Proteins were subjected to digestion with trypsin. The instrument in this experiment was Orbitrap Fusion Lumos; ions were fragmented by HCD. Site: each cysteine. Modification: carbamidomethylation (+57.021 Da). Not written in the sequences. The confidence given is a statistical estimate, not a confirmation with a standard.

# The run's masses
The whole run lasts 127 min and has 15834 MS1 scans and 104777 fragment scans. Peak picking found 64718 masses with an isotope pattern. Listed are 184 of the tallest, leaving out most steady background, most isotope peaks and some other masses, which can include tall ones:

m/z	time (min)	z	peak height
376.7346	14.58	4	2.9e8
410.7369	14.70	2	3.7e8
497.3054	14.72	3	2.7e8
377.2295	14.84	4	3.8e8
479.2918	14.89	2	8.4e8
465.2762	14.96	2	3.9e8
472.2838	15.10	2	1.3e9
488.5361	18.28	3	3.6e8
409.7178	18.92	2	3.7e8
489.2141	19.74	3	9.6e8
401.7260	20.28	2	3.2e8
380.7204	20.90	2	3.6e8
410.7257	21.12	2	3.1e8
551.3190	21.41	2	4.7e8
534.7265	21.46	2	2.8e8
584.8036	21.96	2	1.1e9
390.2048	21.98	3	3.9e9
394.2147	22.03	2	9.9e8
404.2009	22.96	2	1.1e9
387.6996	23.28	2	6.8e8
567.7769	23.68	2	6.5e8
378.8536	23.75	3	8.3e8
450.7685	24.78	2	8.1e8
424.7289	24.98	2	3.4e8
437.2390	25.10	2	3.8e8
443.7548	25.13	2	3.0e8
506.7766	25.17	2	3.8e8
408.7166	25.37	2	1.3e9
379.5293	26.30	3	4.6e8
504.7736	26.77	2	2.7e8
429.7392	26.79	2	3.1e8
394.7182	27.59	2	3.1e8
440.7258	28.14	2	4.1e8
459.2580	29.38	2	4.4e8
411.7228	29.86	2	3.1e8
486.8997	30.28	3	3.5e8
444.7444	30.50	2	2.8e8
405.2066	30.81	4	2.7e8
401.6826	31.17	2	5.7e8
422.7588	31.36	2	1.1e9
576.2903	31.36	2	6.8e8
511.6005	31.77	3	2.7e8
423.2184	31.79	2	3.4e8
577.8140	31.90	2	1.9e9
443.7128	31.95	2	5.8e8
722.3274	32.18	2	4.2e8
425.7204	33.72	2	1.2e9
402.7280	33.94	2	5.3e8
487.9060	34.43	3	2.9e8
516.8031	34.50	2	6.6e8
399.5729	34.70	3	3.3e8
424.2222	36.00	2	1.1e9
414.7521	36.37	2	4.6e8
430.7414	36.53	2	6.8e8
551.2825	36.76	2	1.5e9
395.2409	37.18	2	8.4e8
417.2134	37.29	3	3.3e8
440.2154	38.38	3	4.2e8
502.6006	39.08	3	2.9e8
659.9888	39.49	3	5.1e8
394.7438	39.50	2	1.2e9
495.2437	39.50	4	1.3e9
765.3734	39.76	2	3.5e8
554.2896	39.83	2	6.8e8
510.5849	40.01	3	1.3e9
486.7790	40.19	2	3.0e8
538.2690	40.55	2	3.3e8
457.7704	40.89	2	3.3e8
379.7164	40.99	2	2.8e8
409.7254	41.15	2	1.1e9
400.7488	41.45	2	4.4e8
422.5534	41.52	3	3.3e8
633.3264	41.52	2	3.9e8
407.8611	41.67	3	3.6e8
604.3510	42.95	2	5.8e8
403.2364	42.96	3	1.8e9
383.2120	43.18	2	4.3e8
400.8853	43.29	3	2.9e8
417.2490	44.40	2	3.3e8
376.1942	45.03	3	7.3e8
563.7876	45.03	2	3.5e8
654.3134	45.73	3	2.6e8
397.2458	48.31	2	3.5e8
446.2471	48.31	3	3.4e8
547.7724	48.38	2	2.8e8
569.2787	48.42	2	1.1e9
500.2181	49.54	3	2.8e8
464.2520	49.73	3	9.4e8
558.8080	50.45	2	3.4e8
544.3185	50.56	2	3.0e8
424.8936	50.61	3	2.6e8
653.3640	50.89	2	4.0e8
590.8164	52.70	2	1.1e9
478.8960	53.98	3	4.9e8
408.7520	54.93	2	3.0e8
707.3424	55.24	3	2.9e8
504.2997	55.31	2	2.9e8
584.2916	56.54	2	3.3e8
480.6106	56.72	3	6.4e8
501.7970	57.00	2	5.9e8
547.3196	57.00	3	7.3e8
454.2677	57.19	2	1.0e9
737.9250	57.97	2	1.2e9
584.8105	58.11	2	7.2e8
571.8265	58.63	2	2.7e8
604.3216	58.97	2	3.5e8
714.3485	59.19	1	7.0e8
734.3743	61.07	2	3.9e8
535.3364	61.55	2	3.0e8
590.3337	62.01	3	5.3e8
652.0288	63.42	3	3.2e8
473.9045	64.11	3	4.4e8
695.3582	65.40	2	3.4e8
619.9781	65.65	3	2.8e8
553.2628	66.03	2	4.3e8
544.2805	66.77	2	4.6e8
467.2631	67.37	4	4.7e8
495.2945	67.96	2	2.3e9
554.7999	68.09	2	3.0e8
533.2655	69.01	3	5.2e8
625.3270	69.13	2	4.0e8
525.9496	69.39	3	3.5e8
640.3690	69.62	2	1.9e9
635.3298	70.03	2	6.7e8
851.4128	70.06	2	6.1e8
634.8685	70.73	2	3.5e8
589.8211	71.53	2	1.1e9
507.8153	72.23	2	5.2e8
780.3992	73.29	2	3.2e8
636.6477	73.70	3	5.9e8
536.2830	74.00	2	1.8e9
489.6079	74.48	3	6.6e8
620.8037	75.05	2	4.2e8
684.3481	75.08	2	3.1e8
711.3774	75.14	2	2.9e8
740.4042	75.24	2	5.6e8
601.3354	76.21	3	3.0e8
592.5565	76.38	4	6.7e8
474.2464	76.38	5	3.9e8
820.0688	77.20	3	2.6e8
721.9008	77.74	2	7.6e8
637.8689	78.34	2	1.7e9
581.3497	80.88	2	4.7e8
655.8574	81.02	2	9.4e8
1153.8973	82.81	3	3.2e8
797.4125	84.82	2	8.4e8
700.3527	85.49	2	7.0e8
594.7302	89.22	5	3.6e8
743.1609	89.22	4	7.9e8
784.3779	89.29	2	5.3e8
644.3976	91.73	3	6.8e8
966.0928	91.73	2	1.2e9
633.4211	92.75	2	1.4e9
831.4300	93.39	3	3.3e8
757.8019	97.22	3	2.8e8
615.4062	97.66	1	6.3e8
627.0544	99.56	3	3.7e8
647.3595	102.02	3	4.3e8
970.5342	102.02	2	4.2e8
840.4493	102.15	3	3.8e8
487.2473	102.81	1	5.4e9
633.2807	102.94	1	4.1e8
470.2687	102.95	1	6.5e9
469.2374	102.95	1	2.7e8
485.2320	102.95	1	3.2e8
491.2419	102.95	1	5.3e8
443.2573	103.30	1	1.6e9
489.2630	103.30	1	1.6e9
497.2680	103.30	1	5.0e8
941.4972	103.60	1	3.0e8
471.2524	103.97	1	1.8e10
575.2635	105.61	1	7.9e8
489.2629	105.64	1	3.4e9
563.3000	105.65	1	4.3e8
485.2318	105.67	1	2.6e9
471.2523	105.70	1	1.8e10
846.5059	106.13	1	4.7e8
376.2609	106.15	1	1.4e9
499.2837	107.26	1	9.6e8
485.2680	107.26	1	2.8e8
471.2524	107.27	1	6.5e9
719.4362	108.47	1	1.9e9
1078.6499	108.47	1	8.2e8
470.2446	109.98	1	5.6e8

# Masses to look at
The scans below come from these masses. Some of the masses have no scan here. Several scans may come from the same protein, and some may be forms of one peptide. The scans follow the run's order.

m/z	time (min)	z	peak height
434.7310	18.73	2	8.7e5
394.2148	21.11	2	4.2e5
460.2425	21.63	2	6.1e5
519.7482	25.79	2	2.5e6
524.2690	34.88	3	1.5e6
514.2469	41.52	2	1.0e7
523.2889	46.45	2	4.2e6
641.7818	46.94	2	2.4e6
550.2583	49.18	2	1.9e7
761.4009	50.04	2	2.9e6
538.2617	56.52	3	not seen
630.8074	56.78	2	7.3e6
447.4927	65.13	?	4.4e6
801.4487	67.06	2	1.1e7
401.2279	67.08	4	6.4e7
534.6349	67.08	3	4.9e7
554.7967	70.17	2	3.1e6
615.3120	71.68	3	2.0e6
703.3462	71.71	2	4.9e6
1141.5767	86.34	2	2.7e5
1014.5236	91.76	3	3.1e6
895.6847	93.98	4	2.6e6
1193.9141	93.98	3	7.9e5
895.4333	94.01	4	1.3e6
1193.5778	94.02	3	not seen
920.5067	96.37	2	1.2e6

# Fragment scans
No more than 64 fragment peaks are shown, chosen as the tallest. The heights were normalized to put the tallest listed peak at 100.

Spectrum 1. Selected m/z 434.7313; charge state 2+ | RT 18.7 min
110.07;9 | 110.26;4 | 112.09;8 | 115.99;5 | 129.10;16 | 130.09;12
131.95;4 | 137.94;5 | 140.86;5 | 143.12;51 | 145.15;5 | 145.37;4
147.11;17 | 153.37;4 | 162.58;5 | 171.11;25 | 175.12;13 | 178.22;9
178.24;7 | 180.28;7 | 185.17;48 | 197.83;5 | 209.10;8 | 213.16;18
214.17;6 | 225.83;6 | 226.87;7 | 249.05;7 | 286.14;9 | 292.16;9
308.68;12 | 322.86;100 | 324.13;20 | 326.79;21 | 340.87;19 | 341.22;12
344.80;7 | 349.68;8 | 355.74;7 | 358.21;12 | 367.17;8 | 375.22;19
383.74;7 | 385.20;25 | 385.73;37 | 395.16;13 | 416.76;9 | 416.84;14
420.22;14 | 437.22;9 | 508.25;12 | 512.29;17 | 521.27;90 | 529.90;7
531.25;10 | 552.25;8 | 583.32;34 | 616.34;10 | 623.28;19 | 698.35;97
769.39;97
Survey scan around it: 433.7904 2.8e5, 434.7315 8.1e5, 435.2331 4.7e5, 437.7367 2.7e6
Peptide: VADAHLDK
Match probability: 99%
Identified fragments: 110.07 is H immonium; 129.10 is y1-H2O; 130.09 is y1-NH3; 143.12 is a2; 147.11 is y1; 171.11 is b2; 286.14 is b3; 292.16 is y5^2+; 324.13 is internal DAH; 349.68 is y6^2+; 375.22 is y3; 385.20 is y7^2+; 437.22 is internal DAHL; 512.29 is y4; 583.32 is y5; 698.35 is y6; 769.39 is y7

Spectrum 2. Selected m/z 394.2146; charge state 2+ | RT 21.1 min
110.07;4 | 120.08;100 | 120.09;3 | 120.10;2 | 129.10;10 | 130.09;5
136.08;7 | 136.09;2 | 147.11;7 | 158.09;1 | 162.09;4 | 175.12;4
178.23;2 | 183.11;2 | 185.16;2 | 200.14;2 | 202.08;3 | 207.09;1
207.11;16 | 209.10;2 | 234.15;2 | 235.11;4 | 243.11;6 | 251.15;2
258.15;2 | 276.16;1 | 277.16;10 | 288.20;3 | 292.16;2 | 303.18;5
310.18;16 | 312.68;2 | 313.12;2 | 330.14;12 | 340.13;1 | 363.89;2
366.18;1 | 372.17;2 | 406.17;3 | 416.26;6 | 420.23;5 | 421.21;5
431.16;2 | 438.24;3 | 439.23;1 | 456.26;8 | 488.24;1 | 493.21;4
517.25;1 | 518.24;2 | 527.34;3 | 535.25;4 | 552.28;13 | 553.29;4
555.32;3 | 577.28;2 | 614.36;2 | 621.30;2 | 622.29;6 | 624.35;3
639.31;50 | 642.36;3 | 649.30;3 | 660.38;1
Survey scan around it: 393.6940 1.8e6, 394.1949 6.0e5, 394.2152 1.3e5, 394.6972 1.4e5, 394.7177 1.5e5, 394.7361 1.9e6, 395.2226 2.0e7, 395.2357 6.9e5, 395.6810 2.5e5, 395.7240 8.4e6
Peptide: YAHLGAR
Match probability: 70%
Also possible: something else [30%]
Identified fragments: 110.07 is H immonium; 136.08 is Y immonium; 158.09 is y1-NH3; 175.12 is y1; 207.11 is a2; 235.11 is b2; 277.16 is y5^2+; 303.18 is y3; 312.68 is y6^2+; 372.17 is b3; 416.26 is y4; 624.35 is y6

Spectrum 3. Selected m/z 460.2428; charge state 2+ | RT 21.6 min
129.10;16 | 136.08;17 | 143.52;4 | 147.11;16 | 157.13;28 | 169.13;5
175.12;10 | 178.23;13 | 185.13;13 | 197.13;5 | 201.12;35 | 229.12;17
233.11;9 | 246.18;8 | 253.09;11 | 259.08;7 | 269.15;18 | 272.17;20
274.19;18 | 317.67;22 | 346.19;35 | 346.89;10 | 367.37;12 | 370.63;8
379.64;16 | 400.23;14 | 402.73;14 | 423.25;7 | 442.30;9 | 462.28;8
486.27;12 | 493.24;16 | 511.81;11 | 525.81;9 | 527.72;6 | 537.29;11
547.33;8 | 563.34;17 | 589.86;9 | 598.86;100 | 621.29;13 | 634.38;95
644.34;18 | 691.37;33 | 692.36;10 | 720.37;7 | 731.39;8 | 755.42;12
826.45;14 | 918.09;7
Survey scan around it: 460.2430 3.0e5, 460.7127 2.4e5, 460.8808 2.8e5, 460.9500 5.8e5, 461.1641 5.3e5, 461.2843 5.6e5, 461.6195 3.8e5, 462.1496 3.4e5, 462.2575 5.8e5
Peptide: VEPGGHAPR
Match probability: 40%
Also possible: something else [60%]
Identified fragments: 175.12 is y1; 201.12 is a2; 229.12 is b2; 269.15 is y5^2+; 272.17 is y2; 346.19 is y7^2+; 537.29 is y5; 691.37 is y7

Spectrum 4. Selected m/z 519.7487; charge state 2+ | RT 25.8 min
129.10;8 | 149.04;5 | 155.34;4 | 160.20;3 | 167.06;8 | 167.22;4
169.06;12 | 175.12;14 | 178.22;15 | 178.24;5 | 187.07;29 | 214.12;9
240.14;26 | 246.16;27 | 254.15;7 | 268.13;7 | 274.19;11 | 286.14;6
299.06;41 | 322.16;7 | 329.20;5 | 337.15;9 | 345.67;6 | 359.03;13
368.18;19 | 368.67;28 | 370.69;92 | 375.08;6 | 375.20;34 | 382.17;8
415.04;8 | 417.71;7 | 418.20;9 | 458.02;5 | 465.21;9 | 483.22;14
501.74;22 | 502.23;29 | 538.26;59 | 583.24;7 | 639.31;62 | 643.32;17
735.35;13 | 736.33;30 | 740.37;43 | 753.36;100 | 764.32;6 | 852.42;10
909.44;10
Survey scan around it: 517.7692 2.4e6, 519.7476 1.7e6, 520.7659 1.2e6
Peptide: EGVNTYEAR
Match probability: 99%
Identified fragments: 169.06 is b2-H2O; 175.12 is y1; 187.07 is b2; 214.12 is internal VN; 246.16 is y2; 268.13 is b3-H2O; 286.14 is b3; 368.18 is y6-H2O^2+; 368.67 is y6-NH3^2+; 375.20 is y3; 382.17 is b4-H2O; 417.71 is y7-H2O^2+; 418.20 is y7-NH3^2+; 483.22 is b5-H2O; 538.26 is y4; 639.31 is y5; 735.35 is y6-H2O; 736.33 is y6-NH3; 753.36 is y6; 852.42 is y7; 909.44 is y8

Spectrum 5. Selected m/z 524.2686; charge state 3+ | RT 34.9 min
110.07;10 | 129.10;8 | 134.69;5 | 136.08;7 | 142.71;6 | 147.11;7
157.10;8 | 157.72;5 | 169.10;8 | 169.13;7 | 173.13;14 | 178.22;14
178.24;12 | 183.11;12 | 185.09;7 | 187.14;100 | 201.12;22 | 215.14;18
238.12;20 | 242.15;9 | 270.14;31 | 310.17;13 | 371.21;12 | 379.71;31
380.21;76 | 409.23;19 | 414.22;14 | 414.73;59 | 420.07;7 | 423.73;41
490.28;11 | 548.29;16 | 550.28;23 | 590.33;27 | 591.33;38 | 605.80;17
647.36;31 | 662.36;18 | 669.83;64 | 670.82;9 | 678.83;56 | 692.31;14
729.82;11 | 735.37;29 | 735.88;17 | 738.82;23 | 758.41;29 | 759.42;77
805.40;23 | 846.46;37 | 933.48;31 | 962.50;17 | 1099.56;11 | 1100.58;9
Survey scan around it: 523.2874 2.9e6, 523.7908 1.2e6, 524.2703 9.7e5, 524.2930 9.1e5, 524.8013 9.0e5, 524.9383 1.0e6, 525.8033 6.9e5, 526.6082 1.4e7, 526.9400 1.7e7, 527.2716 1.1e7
Peptide: TLEQHDSIVTHYK
Match probability: 99%
Identified fragments: 110.07 is H immonium; 129.10 is y1-H2O; 136.08 is Y immonium; 147.11 is y1; 187.14 is a2; 215.14 is b2; 310.17 is y2; 548.29 is y4; 550.28 is y9^2+; 605.80 is y10-NH3^2+; 647.36 is y5; 669.83 is y11-H2O^2+; 678.83 is y11^2+; 735.37 is y12^2+; 962.50 is y8; 1099.56 is y9

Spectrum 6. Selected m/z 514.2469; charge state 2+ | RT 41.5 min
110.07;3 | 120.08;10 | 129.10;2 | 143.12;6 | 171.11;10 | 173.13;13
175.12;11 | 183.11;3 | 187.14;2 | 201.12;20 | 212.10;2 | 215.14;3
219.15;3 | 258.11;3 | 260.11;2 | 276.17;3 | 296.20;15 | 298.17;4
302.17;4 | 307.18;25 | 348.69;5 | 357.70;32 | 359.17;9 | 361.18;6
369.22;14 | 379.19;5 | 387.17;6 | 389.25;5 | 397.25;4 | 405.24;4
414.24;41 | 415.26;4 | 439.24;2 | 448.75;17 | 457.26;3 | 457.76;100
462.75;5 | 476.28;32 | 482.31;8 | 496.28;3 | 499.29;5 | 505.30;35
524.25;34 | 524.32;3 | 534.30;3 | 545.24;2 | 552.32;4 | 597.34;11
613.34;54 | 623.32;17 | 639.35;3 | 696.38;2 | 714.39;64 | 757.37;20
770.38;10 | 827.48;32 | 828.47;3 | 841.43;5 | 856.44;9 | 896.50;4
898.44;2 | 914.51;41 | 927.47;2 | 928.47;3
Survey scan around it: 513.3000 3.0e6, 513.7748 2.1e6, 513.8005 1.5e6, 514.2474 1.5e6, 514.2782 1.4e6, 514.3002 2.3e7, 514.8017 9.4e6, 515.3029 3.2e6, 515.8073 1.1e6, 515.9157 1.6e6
Peptide: EGAFVYADR
Match probability: 90%
Identified fragments: 120.08 is F immonium; 175.12 is y1; 258.11 is b3; 361.18 is y3; 387.17 is b4-H2O; 524.25 is y4; 623.32 is y5; 770.38 is y6; 841.43 is y7; 898.44 is y8
Likely interfering peptide: ISLTHSLTR (2+, m/z 514.30): 201.12 is b2; 276.17 is y2; 389.25 is y3; 415.26 is b4; 476.28 is y4; 552.32 is b5; 613.34 is y5; 639.35 is b6; 714.39 is y6; 827.48 is y7; 914.51 is y8

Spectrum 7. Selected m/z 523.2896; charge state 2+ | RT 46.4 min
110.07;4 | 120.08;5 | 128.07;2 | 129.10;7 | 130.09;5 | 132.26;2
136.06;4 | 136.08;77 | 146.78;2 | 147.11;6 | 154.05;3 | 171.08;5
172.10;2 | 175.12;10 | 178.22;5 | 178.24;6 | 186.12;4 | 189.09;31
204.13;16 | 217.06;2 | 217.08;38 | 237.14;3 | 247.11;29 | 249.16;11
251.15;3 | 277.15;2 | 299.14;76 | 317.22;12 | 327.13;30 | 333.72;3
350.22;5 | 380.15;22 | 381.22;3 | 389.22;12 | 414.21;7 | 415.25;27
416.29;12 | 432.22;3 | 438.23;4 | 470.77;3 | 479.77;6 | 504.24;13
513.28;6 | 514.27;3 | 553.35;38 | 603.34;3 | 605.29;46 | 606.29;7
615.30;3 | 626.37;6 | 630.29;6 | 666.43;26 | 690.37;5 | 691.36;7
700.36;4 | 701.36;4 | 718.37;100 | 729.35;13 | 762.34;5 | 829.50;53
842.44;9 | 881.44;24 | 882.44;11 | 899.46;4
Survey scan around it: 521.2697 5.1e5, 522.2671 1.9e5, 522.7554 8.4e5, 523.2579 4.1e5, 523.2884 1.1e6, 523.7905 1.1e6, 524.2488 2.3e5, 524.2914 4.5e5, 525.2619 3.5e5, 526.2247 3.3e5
Peptide: SEYIHVLGK
Match probability: 99%
Identified fragments: 110.07 is H immonium; 129.10 is y1-H2O; 130.09 is y1-NH3; 136.08 is Y immonium; 147.11 is y1; 186.12 is y2-H2O; 189.09 is a2; 204.13 is y2; 217.08 is b2; 237.14 is internal HV; 249.16 is internal YI-CO; 277.15 is internal YI; 317.22 is y3; 333.72 is y6^2+; 350.22 is internal IHV; 380.15 is b3; 414.21 is internal YIH; 415.25 is y7^2+; 416.29 is y4; 470.77 is y8-H2O^2+; 479.77 is y8^2+; 513.28 is internal YIHV; 553.35 is y5; 630.29 is b5; 666.43 is y6; 701.36 is a6; 729.35 is b6; 829.50 is y7; 842.44 is b7; 881.44 is b8-H2O; 899.46 is b8

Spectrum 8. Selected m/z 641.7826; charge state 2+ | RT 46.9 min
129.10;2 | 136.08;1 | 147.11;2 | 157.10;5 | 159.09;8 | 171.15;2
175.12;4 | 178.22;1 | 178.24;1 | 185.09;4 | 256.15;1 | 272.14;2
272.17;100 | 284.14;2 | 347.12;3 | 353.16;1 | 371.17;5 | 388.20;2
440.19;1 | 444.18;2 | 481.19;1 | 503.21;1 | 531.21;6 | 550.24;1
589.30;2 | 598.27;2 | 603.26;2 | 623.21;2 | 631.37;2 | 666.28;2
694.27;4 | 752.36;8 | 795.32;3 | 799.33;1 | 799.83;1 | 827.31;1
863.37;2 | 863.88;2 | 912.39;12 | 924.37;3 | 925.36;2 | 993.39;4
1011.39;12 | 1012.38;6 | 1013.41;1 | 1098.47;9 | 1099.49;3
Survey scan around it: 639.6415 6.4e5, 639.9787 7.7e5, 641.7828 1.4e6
Peptide: SPWCYTTDPR
Match probability: 99%
Identified fragments: 136.08 is Y immonium; 157.10 is a2; 159.09 is W immonium; 175.12 is y1; 185.09 is b2; 256.15 is internal PW-CO; 272.17 is y2; 284.14 is internal PW; 347.12 is internal WC; 353.16 is b3-H2O; 371.17 is b3; 481.19 is internal YTTD; 503.21 is a4; 531.21 is b4; 589.30 is y5; 598.27 is y9^2+; 666.28 is a5; 694.27 is b5; 752.36 is y6; 795.32 is b6; 912.39 is y7; 993.39 is b8-H2O; 1011.39 is b8; 1098.47 is y8

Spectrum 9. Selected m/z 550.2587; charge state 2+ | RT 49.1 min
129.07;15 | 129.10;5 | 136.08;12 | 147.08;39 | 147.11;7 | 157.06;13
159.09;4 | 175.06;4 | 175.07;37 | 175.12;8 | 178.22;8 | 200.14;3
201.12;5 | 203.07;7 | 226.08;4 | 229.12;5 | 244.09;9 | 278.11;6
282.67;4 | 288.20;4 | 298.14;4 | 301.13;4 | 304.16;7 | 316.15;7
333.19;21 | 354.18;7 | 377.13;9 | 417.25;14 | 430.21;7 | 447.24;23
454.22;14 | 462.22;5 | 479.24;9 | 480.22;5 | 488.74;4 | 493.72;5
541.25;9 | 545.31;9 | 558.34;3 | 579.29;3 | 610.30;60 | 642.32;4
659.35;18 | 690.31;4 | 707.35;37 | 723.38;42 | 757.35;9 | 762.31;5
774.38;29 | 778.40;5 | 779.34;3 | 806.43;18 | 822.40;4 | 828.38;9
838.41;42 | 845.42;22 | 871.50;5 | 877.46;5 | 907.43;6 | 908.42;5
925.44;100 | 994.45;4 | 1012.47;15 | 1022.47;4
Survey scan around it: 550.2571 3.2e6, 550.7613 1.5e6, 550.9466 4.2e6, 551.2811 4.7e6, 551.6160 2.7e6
Peptide: SSDAPPPGSER
Match probability: 25%
Also possible: something else [75%]
Identified fragments: 147.08 is a2; 157.06 is b2-H2O; 175.07 is b2; 175.12 is y1; 304.16 is y2; 430.21 is y4-H2O; 454.22 is y9-H2O^2+; 541.25 is precursor-H2O^2+; 642.32 is y6; 907.43 is y9-H2O; 925.44 is y9; 1012.47 is y10
Likely interfering peptide: NLHNLDVADNQLER (3+, m/z 550.95): 417.25 is y3; 479.24 is b4; 545.31 is y4; 659.35 is y5; 707.35 is b6; 774.38 is y6; 845.42 is y7; 877.46 is b8

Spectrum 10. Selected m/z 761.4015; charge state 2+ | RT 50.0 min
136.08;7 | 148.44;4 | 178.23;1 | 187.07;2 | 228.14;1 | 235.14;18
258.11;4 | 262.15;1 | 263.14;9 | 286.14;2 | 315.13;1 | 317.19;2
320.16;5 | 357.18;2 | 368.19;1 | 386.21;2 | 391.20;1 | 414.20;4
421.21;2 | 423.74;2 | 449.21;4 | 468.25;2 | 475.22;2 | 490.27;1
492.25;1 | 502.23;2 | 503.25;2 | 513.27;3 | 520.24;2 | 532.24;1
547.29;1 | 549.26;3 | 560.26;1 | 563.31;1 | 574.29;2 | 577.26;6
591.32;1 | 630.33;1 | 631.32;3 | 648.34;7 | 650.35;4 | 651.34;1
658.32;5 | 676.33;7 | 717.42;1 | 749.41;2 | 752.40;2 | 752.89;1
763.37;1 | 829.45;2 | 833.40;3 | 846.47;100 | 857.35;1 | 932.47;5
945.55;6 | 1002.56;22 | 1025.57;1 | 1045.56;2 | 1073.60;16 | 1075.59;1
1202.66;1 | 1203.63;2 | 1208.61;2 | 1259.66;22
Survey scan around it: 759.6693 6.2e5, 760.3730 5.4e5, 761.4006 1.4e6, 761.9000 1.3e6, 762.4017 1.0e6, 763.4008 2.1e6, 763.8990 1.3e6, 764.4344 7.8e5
Peptide: YVGEAGVPVSSTISR
Match probability: 99%
Identified fragments: 136.08 is Y immonium; 187.07 is internal GE; 228.14 is internal AGV; 235.14 is a2; 258.11 is internal GEA; 262.15 is y2; 263.14 is b2; 286.14 is internal VGE; 315.13 is internal GEAG; 320.16 is b3; 357.18 is internal VGEA; 421.21 is a4; 423.74 is y8^2+; 449.21 is b4; 492.25 is a5; 502.23 is b5-H2O; 520.24 is b5; 549.26 is a6; 563.31 is y5; 577.26 is b6; 630.33 is y13^2+; 648.34 is a7; 650.35 is y6; 658.32 is b7-H2O; 676.33 is b7; 749.41 is y7; 752.40 is precursor-H2O^2+; 752.89 is precursor-NH3^2+; 829.45 is y8-NH3; 846.47 is y8; 945.55 is y9; 1002.56 is y10; 1073.60 is y11; 1202.66 is y12; 1259.66 is y13

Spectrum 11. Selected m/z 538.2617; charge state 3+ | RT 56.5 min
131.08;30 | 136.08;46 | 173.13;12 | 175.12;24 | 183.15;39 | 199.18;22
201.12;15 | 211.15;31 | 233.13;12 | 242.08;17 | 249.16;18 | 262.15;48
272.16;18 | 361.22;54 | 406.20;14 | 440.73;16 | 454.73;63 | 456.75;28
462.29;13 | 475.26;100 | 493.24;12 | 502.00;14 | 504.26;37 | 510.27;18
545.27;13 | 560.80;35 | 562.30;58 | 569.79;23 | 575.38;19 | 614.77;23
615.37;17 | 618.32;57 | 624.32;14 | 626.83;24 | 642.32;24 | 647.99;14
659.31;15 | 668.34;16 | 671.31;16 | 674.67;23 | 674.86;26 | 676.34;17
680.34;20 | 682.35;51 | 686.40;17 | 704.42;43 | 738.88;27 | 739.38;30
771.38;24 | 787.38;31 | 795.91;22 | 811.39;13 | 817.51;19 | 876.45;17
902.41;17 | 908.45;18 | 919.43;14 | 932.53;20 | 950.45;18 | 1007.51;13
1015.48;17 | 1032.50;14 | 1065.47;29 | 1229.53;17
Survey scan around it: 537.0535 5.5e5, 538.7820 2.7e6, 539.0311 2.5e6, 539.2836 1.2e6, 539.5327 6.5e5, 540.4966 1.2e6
Peptide: SAILYDYYNPEHK
Match probability: 95%
Identified fragments: 131.08 is a2; 136.08 is Y immonium; 272.16 is b3; 493.24 is y4-NH3; 510.27 is y4; 614.77 is y9^2+; 624.32 is y5; 671.31 is y10^2+; 787.38 is y6; 950.45 is y7; 1065.47 is y8

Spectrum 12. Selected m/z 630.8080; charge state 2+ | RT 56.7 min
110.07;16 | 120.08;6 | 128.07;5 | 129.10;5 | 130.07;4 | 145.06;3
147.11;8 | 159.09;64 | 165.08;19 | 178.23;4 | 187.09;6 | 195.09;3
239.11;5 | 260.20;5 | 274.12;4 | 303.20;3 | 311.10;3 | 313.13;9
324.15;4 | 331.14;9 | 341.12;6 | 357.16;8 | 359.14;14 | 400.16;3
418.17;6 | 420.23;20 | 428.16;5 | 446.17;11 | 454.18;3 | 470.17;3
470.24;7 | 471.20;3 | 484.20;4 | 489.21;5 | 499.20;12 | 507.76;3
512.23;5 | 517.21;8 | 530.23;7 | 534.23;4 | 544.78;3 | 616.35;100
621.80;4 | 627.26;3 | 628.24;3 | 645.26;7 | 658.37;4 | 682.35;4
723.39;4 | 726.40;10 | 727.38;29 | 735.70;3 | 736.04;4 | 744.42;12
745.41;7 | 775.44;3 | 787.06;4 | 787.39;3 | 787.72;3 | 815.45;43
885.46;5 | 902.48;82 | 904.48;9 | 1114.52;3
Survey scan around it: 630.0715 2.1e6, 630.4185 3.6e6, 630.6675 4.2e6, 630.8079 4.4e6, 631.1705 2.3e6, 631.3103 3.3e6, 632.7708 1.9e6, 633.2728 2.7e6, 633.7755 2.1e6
Peptide: N(+0.98)GWSAQPVCIK
Match probability: 99%
Identified fragments: 129.10 is y1-H2O; 145.06 is a2; 147.11 is y1; 159.09 is W immonium; 260.20 is y2; 274.12 is internal WS; 331.14 is a3; 341.12 is b3-H2O; 357.16 is internal PVC; 359.14 is b3; 418.17 is a4; 420.23 is y3; 428.16 is b4-H2O; 446.17 is b4; 470.24 is internal PVCI; 489.21 is a5; 499.20 is b5-H2O; 517.21 is b5; 544.78 is y9^2+; 616.35 is y5; 621.80 is precursor-H2O^2+; 627.26 is b6-H2O; 628.24 is b6-NH3; 645.26 is b6; 727.38 is y6-NH3; 744.42 is y6; 815.45 is y7; 885.46 is y8-NH3; 902.48 is y8

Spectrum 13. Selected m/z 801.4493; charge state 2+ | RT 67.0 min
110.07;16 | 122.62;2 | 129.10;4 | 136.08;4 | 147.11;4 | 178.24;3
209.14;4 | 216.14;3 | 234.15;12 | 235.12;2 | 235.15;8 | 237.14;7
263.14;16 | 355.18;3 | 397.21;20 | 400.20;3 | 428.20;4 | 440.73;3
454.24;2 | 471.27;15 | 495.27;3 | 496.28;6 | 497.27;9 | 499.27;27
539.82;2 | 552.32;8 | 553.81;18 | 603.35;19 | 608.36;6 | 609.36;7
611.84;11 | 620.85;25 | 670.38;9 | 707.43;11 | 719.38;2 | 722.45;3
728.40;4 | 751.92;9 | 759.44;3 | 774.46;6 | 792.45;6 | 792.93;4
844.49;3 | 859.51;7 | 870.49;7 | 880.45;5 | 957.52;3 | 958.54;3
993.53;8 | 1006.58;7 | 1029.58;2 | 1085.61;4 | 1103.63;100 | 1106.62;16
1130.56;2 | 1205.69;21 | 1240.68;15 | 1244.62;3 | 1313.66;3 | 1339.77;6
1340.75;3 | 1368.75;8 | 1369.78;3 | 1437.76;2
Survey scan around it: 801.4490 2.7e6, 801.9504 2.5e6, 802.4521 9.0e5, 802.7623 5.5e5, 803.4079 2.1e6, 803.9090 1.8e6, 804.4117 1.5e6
Peptide: VYVHPFHLLVYSK
Match probability: 99%
Identified fragments: 110.07 is H immonium; 129.10 is y1-H2O; 136.08 is Y immonium; 147.11 is y1; 209.14 is internal VH-CO; 216.14 is y2-H2O; 234.15 is y2; 235.12 is internal HP; 235.15 is a2; 237.14 is internal VH; 263.14 is b2; 397.21 is y3; 400.20 is internal YVH; 440.73 is b7^2+; 471.27 is a4; 495.27 is y8-NH3^2+; 496.28 is y4; 497.27 is b8^2+; 499.27 is b4; 552.32 is y9^2+; 553.81 is b9^2+; 603.35 is b10^2+; 608.36 is internal PFHLL; 609.36 is y5; 611.84 is y10-H2O^2+; 620.85 is y10^2+; 670.38 is y11^2+; 707.43 is internal PFHLLV; 719.38 is b12-H2O^2+; 722.45 is y6; 728.40 is b12^2+; 751.92 is y12^2+; 792.45 is precursor-H2O^2+; 792.93 is precursor-NH3^2+; 859.51 is y7; 880.45 is b7; 993.53 is b8; 1006.58 is y8; 1085.61 is y9-H2O; 1103.63 is y9; 1106.62 is b9; 1205.69 is b10; 1240.68 is y10; 1339.77 is y11; 1368.75 is b11; 1437.76 is b12-H2O

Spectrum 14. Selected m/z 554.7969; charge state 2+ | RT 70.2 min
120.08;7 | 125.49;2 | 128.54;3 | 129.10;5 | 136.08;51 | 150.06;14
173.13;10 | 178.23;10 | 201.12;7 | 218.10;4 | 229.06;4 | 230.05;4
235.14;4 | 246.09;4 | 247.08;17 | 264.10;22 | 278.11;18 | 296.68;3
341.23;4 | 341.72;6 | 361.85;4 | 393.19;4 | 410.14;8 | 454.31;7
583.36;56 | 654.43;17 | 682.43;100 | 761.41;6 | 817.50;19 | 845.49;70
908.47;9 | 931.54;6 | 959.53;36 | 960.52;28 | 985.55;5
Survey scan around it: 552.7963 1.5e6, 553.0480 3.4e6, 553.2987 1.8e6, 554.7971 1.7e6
Peptide: RALLEVYNM
Match probability: 99%
Identified fragments: 136.08 is Y immonium; 150.06 is y1; 247.08 is y2-NH3; 264.10 is y2; 278.11 is internal YN; 341.23 is b3; 341.72 is b6^2+; 410.14 is y3-NH3; 454.31 is b4; 583.36 is b5; 654.43 is a6; 682.43 is b6; 817.50 is a7; 845.49 is b7; 931.54 is a8; 959.53 is b8

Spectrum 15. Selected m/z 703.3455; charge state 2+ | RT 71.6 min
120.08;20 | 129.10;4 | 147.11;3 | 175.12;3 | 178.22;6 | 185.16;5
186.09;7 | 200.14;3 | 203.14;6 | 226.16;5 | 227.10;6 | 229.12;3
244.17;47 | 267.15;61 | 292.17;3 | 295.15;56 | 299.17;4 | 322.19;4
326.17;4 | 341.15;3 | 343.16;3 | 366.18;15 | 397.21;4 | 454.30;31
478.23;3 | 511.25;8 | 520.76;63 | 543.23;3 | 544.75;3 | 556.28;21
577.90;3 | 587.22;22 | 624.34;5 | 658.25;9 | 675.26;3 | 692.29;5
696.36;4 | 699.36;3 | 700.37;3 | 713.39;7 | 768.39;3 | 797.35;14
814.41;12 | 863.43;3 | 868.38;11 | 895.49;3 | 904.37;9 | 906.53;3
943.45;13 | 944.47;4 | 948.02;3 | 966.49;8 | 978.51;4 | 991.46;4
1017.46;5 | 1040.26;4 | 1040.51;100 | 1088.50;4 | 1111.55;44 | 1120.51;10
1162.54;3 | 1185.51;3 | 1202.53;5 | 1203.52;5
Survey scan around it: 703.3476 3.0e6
Peptide: FFAPENMDPIPK
Match probability: 99%
Identified fragments: 120.08 is F immonium; 129.10 is y1-H2O; 147.11 is y1; 226.16 is y2-H2O; 227.10 is internal PE; 244.17 is y2; 267.15 is a2; 295.15 is b2; 326.17 is internal DPI; 341.15 is internal PEN; 366.18 is b3; 454.30 is y4; 520.76 is y9^2+; 556.28 is y10^2+; 587.22 is internal PENMD; 700.37 is y6; 814.41 is y7; 943.45 is y8; 1040.51 is y9; 1111.55 is y10; 1162.54 is b10

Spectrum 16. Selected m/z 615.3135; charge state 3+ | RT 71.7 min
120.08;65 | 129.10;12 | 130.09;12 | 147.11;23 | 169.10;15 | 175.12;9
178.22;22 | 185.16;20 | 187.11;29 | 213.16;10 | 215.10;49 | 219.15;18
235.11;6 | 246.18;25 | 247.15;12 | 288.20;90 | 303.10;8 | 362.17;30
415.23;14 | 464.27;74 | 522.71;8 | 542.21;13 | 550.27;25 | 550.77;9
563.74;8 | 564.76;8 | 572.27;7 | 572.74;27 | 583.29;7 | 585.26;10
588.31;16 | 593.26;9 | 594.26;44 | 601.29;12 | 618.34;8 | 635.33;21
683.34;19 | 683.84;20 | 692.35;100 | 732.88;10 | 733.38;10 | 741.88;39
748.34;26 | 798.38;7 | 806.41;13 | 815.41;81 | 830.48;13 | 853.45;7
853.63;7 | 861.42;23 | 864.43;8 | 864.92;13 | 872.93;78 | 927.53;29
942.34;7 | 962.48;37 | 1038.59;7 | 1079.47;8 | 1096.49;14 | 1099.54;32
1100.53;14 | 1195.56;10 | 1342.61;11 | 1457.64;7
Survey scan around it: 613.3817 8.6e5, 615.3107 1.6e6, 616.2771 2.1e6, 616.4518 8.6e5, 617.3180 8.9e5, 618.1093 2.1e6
Peptide: VDFVNGLHTLCGAGDIR
Match probability: 99%
Identified fragments: 120.08 is F immonium; 175.12 is y1; 187.11 is a2; 215.10 is b2; 219.15 is internal FV-CO; 247.15 is internal FV; 288.20 is y2; 362.17 is b3; 550.27 is y10^2+; 588.31 is y6; 635.33 is y12^2+; 683.34 is y13-H2O^2+; 683.84 is b13-H2O^2+; 692.35 is y13^2+; 732.88 is y14-H2O^2+; 733.38 is y14-H2O^2+ M+1; 741.88 is y14^2+; 748.34 is y7; 806.41 is y15-H2O^2+; 815.41 is y15^2+; 861.42 is y8; 872.93 is y16^2+; 962.48 is y9; 1099.54 is y10

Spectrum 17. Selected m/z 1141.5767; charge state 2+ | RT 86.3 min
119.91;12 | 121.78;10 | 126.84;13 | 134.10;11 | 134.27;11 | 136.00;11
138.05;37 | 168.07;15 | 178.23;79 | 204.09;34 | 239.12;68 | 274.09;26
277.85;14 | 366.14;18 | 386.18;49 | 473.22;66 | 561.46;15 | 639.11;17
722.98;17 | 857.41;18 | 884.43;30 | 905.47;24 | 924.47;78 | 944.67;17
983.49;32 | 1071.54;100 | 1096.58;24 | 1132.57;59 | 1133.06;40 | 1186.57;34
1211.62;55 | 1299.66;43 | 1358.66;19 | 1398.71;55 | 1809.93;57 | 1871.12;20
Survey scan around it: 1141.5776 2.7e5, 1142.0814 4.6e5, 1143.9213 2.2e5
Peptide: THFSPSNIVLDFPSAGPGPWR
Match probability: 90%
Identified fragments: 239.12 is b2; 386.18 is b3; 473.22 is b4; 884.43 is b8; 905.47 is y17^2+; 924.47 is y9; 983.49 is b9; 1071.54 is y10; 1096.58 is b10; 1132.57 is precursor-H2O^2+; 1133.06 is precursor-NH3^2+; 1186.57 is y11; 1211.62 is b11; 1299.66 is y12; 1358.66 is b12; 1398.71 is y13; 1809.93 is y17

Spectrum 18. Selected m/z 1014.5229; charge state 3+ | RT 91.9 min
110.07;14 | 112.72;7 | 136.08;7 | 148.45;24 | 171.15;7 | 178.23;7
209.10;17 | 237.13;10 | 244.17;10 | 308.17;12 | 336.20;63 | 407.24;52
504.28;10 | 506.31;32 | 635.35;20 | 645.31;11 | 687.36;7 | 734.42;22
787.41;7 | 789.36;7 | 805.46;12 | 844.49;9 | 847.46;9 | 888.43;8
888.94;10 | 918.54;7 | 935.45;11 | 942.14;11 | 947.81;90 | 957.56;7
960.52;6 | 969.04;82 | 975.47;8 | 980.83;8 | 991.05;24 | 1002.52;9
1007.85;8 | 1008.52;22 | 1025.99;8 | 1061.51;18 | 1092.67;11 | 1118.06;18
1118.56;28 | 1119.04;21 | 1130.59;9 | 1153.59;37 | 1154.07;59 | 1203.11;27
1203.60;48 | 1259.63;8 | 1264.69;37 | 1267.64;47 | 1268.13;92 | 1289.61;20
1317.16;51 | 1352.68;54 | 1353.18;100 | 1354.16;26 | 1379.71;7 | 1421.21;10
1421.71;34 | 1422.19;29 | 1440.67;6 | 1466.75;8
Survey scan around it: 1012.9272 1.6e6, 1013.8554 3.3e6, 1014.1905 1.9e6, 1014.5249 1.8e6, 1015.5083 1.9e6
Peptide: no reliable match

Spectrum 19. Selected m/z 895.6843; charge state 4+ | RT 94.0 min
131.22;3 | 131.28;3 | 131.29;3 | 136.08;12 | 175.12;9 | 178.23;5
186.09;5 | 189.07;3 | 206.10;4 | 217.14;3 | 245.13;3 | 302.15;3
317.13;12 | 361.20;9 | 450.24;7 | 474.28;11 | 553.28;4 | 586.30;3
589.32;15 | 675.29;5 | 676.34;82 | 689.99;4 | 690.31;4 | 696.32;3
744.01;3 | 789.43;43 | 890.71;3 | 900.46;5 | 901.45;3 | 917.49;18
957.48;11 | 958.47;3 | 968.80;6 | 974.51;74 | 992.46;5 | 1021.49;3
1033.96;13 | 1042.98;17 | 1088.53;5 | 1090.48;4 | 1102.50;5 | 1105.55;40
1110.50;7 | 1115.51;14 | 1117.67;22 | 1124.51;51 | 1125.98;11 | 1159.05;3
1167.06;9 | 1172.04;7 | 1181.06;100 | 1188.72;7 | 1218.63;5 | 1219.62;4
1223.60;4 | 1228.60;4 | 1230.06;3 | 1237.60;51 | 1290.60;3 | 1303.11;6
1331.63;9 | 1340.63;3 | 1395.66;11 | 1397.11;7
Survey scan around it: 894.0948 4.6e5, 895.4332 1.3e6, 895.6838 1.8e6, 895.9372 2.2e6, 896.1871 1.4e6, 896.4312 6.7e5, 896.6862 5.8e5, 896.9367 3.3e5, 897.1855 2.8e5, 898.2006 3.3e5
Peptide: FVTHTTCQDSLGLQEHETYLIMGQISDLWR via the M+1 peak
Match probability: 99%
Identified fragments: 136.08 is Y immonium; 175.12 is y1; 186.09 is internal GQ; 189.07 is internal MG; 217.14 is internal IM-CO; 245.13 is internal IM; 302.15 is internal IMG; 317.13 is internal MGQ; 361.20 is y2; 450.24 is y7-H2O^2+; 474.28 is y3; 553.28 is y9^2+; 586.30 is b5; 589.32 is y4; 676.34 is y5; 789.43 is y6; 900.46 is y7-NH3; 917.49 is y7; 957.48 is y8-NH3; 974.51 is y8; 992.46 is b17^2+; 1033.96 is b18-H2O^2+; 1042.98 is b18^2+; 1088.53 is y9-NH3; 1090.48 is b9; 1105.55 is y9; 1115.51 is b19-H2O^2+; 1124.51 is b19^2+; 1172.04 is b20-H2O^2+; 1181.06 is b20^2+; 1218.63 is y10; 1228.60 is b21-H2O^2+; 1237.60 is b21^2+; 1290.60 is b11; 1303.11 is b22^2+; 1331.63 is b23^2+; 1395.66 is b24^2+

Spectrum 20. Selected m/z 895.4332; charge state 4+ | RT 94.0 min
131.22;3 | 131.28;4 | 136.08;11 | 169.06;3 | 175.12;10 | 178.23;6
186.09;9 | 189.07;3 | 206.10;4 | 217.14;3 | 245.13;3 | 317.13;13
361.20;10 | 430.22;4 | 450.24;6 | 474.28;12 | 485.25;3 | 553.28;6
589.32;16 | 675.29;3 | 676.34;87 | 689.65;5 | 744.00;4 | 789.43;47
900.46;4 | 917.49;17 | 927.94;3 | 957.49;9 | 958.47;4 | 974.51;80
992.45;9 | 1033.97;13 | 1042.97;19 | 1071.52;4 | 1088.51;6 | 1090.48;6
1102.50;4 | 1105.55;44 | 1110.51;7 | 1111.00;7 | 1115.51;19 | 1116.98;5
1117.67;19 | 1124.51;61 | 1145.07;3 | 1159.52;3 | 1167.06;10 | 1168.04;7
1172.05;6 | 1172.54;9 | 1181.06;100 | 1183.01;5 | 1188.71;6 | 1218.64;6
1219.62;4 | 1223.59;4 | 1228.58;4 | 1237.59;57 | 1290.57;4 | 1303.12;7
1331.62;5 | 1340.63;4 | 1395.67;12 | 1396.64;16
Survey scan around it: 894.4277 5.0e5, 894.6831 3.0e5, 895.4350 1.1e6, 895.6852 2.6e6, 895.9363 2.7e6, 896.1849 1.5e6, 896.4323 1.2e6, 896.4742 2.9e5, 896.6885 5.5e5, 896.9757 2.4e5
Peptide: FVTHTTCQDSLGLQEHETYLIMGQISDLWR
Match probability: 99%
Identified fragments: 136.08 is Y immonium; 175.12 is y1; 186.09 is internal GQ; 189.07 is internal MG; 217.14 is internal IM-CO; 245.13 is internal IM; 317.13 is internal MGQ; 361.20 is y2; 430.22 is internal IMGQ; 450.24 is y7-H2O^2+; 474.28 is y3; 485.25 is b4; 553.28 is y9^2+; 589.32 is y4; 676.34 is y5; 789.43 is y6; 900.46 is y7-NH3; 917.49 is y7; 927.94 is b16^2+; 957.49 is y8-NH3; 974.51 is y8; 992.45 is b17^2+; 1033.97 is b18-H2O^2+; 1042.97 is b18^2+; 1088.51 is y9-NH3; 1090.48 is b9; 1105.55 is y9; 1115.51 is b19-H2O^2+; 1124.51 is b19^2+; 1145.07 is y19^2+; 1172.05 is b20-H2O^2+; 1172.54 is b20-NH3^2+; 1181.06 is b20^2+; 1218.64 is y10; 1228.58 is b21-H2O^2+; 1237.59 is b21^2+; 1290.57 is b11; 1303.12 is b22^2+; 1331.62 is b23^2+; 1395.67 is b24^2+

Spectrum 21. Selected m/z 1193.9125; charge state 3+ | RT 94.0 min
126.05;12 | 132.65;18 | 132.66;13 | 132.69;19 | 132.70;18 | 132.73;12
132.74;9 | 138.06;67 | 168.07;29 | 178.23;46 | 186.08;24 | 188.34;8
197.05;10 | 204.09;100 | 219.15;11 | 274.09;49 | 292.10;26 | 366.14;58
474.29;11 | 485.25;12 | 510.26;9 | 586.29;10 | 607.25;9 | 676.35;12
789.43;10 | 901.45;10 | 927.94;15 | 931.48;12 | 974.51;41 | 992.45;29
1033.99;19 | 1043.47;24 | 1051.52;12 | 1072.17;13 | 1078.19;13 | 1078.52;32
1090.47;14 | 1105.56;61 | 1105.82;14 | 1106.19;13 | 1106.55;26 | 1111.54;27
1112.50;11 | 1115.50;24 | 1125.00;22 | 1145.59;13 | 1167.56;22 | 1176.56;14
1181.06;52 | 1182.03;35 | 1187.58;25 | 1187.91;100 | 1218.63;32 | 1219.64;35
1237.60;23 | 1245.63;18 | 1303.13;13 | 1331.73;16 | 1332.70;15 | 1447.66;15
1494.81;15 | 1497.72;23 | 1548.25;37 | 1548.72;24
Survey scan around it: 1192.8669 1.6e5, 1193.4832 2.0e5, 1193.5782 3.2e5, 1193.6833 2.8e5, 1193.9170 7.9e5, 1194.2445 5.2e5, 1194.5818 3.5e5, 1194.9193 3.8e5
Peptide: FVTHTTCQDSLGLQEHETYLIMGQISDLWR via the M+1 peak
Match probability: 70%
Also possible: FVTHTTCQDSLGLQ(+0.98)EHETYLIMGQISDLWR [15%]
A deamidated peptide is hard to tell from a heavier isotope of the unmodified one.
Identified fragments, assuming the first: 219.15 is a2; 474.29 is y3; 485.25 is b4; 586.29 is b5; 676.35 is y5; 789.43 is y6; 927.94 is b16^2+; 931.48 is y15^2+; 974.51 is y8; 992.45 is b17^2+; 1033.99 is b18-H2O^2+; 1051.52 is y17-NH3^2+; 1090.47 is b9; 1105.56 is y9; 1111.54 is y28^3+; 1115.50 is b19-H2O^2+; 1181.06 is b20^2+; 1187.58 is precursor-H2O^3+; 1187.91 is precursor-NH3^3+; 1218.63 is y10; 1219.64 is y10 M+1; 1237.60 is b21^2+; 1303.13 is b22^2+; 1331.73 is y11; 1494.81 is y12

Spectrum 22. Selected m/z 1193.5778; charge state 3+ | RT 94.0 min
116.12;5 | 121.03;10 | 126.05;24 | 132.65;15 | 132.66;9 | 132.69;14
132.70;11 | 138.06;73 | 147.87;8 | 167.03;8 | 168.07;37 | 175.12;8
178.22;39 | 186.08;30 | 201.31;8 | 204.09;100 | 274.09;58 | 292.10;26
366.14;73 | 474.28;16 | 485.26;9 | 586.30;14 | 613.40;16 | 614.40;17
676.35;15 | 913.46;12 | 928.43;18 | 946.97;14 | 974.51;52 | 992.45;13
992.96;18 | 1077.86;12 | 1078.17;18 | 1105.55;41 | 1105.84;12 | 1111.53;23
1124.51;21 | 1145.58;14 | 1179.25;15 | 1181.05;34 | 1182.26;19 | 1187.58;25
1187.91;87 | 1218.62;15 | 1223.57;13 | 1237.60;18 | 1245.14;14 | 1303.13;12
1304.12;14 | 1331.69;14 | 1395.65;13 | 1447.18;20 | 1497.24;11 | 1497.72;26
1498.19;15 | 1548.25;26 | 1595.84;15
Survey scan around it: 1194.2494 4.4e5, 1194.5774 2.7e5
Same neutral mass as scan 20, at another charge and at about the same time. Recurring here: scan 20's b21^2+, b24^2+, y1, y3, y5, y8, y9 and y10.
Peptide: FVTHTTCQDSLGLQEHETYLIMGQISDLWR
Match probability: 90%
Identified fragments: 175.12 is y1; 474.28 is y3; 586.30 is b5; 676.35 is y5; 974.51 is y8; 992.45 is b17^2+; 992.96 is b17^2+ M+1; 1077.86 is y27^3+; 1105.55 is y9; 1111.53 is y28^3+; 1124.51 is b19^2+; 1181.05 is b20^2+; 1187.58 is precursor-H2O^3+; 1187.91 is precursor-NH3^3+; 1218.62 is y10; 1237.60 is b21^2+; 1245.14 is y21^2+; 1331.69 is y11; 1395.65 is b24^2+; 1595.84 is y13

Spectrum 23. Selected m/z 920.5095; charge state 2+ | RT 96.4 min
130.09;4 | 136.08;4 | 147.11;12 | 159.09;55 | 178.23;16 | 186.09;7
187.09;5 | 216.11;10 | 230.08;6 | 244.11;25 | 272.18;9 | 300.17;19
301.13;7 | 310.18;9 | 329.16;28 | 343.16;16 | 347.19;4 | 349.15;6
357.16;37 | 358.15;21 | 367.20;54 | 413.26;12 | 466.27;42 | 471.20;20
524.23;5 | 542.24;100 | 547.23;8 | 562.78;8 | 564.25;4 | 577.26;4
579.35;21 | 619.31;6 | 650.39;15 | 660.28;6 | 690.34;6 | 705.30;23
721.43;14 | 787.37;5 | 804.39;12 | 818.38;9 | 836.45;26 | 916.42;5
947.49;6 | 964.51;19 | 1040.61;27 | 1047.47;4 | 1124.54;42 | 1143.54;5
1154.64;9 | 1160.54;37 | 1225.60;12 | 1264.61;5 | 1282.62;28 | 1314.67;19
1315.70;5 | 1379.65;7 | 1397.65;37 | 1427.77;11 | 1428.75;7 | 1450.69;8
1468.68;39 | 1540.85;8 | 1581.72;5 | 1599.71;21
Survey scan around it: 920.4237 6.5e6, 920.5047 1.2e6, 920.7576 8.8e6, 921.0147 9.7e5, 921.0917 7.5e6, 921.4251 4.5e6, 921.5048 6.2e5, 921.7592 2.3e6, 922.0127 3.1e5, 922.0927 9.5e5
Peptide: WLLLCNPGLAELIAEK
Match probability: 90%
Identified fragments: 130.09 is y1-NH3; 147.11 is y1; 159.09 is W immonium; 272.18 is a2; 300.17 is b2; 347.19 is y3; 413.26 is b3; 1040.61 is y10; 1154.64 is y11; 1314.67 is y12; 1427.77 is y13; 1540.85 is y14

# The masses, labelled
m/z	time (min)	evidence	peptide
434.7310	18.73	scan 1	VADAHLDK
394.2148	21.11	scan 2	YAHLGAR (uncertain)
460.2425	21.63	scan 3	VEPGGHAPR (only a guess)
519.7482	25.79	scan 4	EGVNTYEAR
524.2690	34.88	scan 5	TLEQHDSIVTHYK
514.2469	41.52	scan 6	EGAFVYADR
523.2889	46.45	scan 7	SEYIHVLGK
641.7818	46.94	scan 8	SPWCYTTDPR
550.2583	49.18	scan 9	SSDAPPPGSER (only a guess)
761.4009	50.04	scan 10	YVGEAGVPVSSTISR
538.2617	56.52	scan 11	SAILYDYYNPEHK
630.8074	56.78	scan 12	N(+0.98)GWSAQPVCIK
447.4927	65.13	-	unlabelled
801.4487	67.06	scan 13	VYVHPFHLLVYSK
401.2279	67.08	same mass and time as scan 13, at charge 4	VYVHPFHLLVYSK
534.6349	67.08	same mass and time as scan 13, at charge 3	VYVHPFHLLVYSK
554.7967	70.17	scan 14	RALLEVYNM
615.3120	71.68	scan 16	VDFVNGLHTLCGAGDIR
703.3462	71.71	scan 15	FFAPENMDPIPK
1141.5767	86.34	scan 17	THFSPSNIVLDFPSAGPGPWR
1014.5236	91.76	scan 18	unlabelled
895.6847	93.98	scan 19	FVTHTTCQDSLGLQEHETYLIMGQISDLWR via the M+1 peak
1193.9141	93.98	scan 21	FVTHTTCQDSLGLQEHETYLIMGQISDLWR via the M+1 peak (uncertain)
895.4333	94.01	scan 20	FVTHTTCQDSLGLQEHETYLIMGQISDLWR
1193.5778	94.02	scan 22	FVTHTTCQDSLGLQEHETYLIMGQISDLWR
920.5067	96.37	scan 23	WLLLCNPGLAELIAEK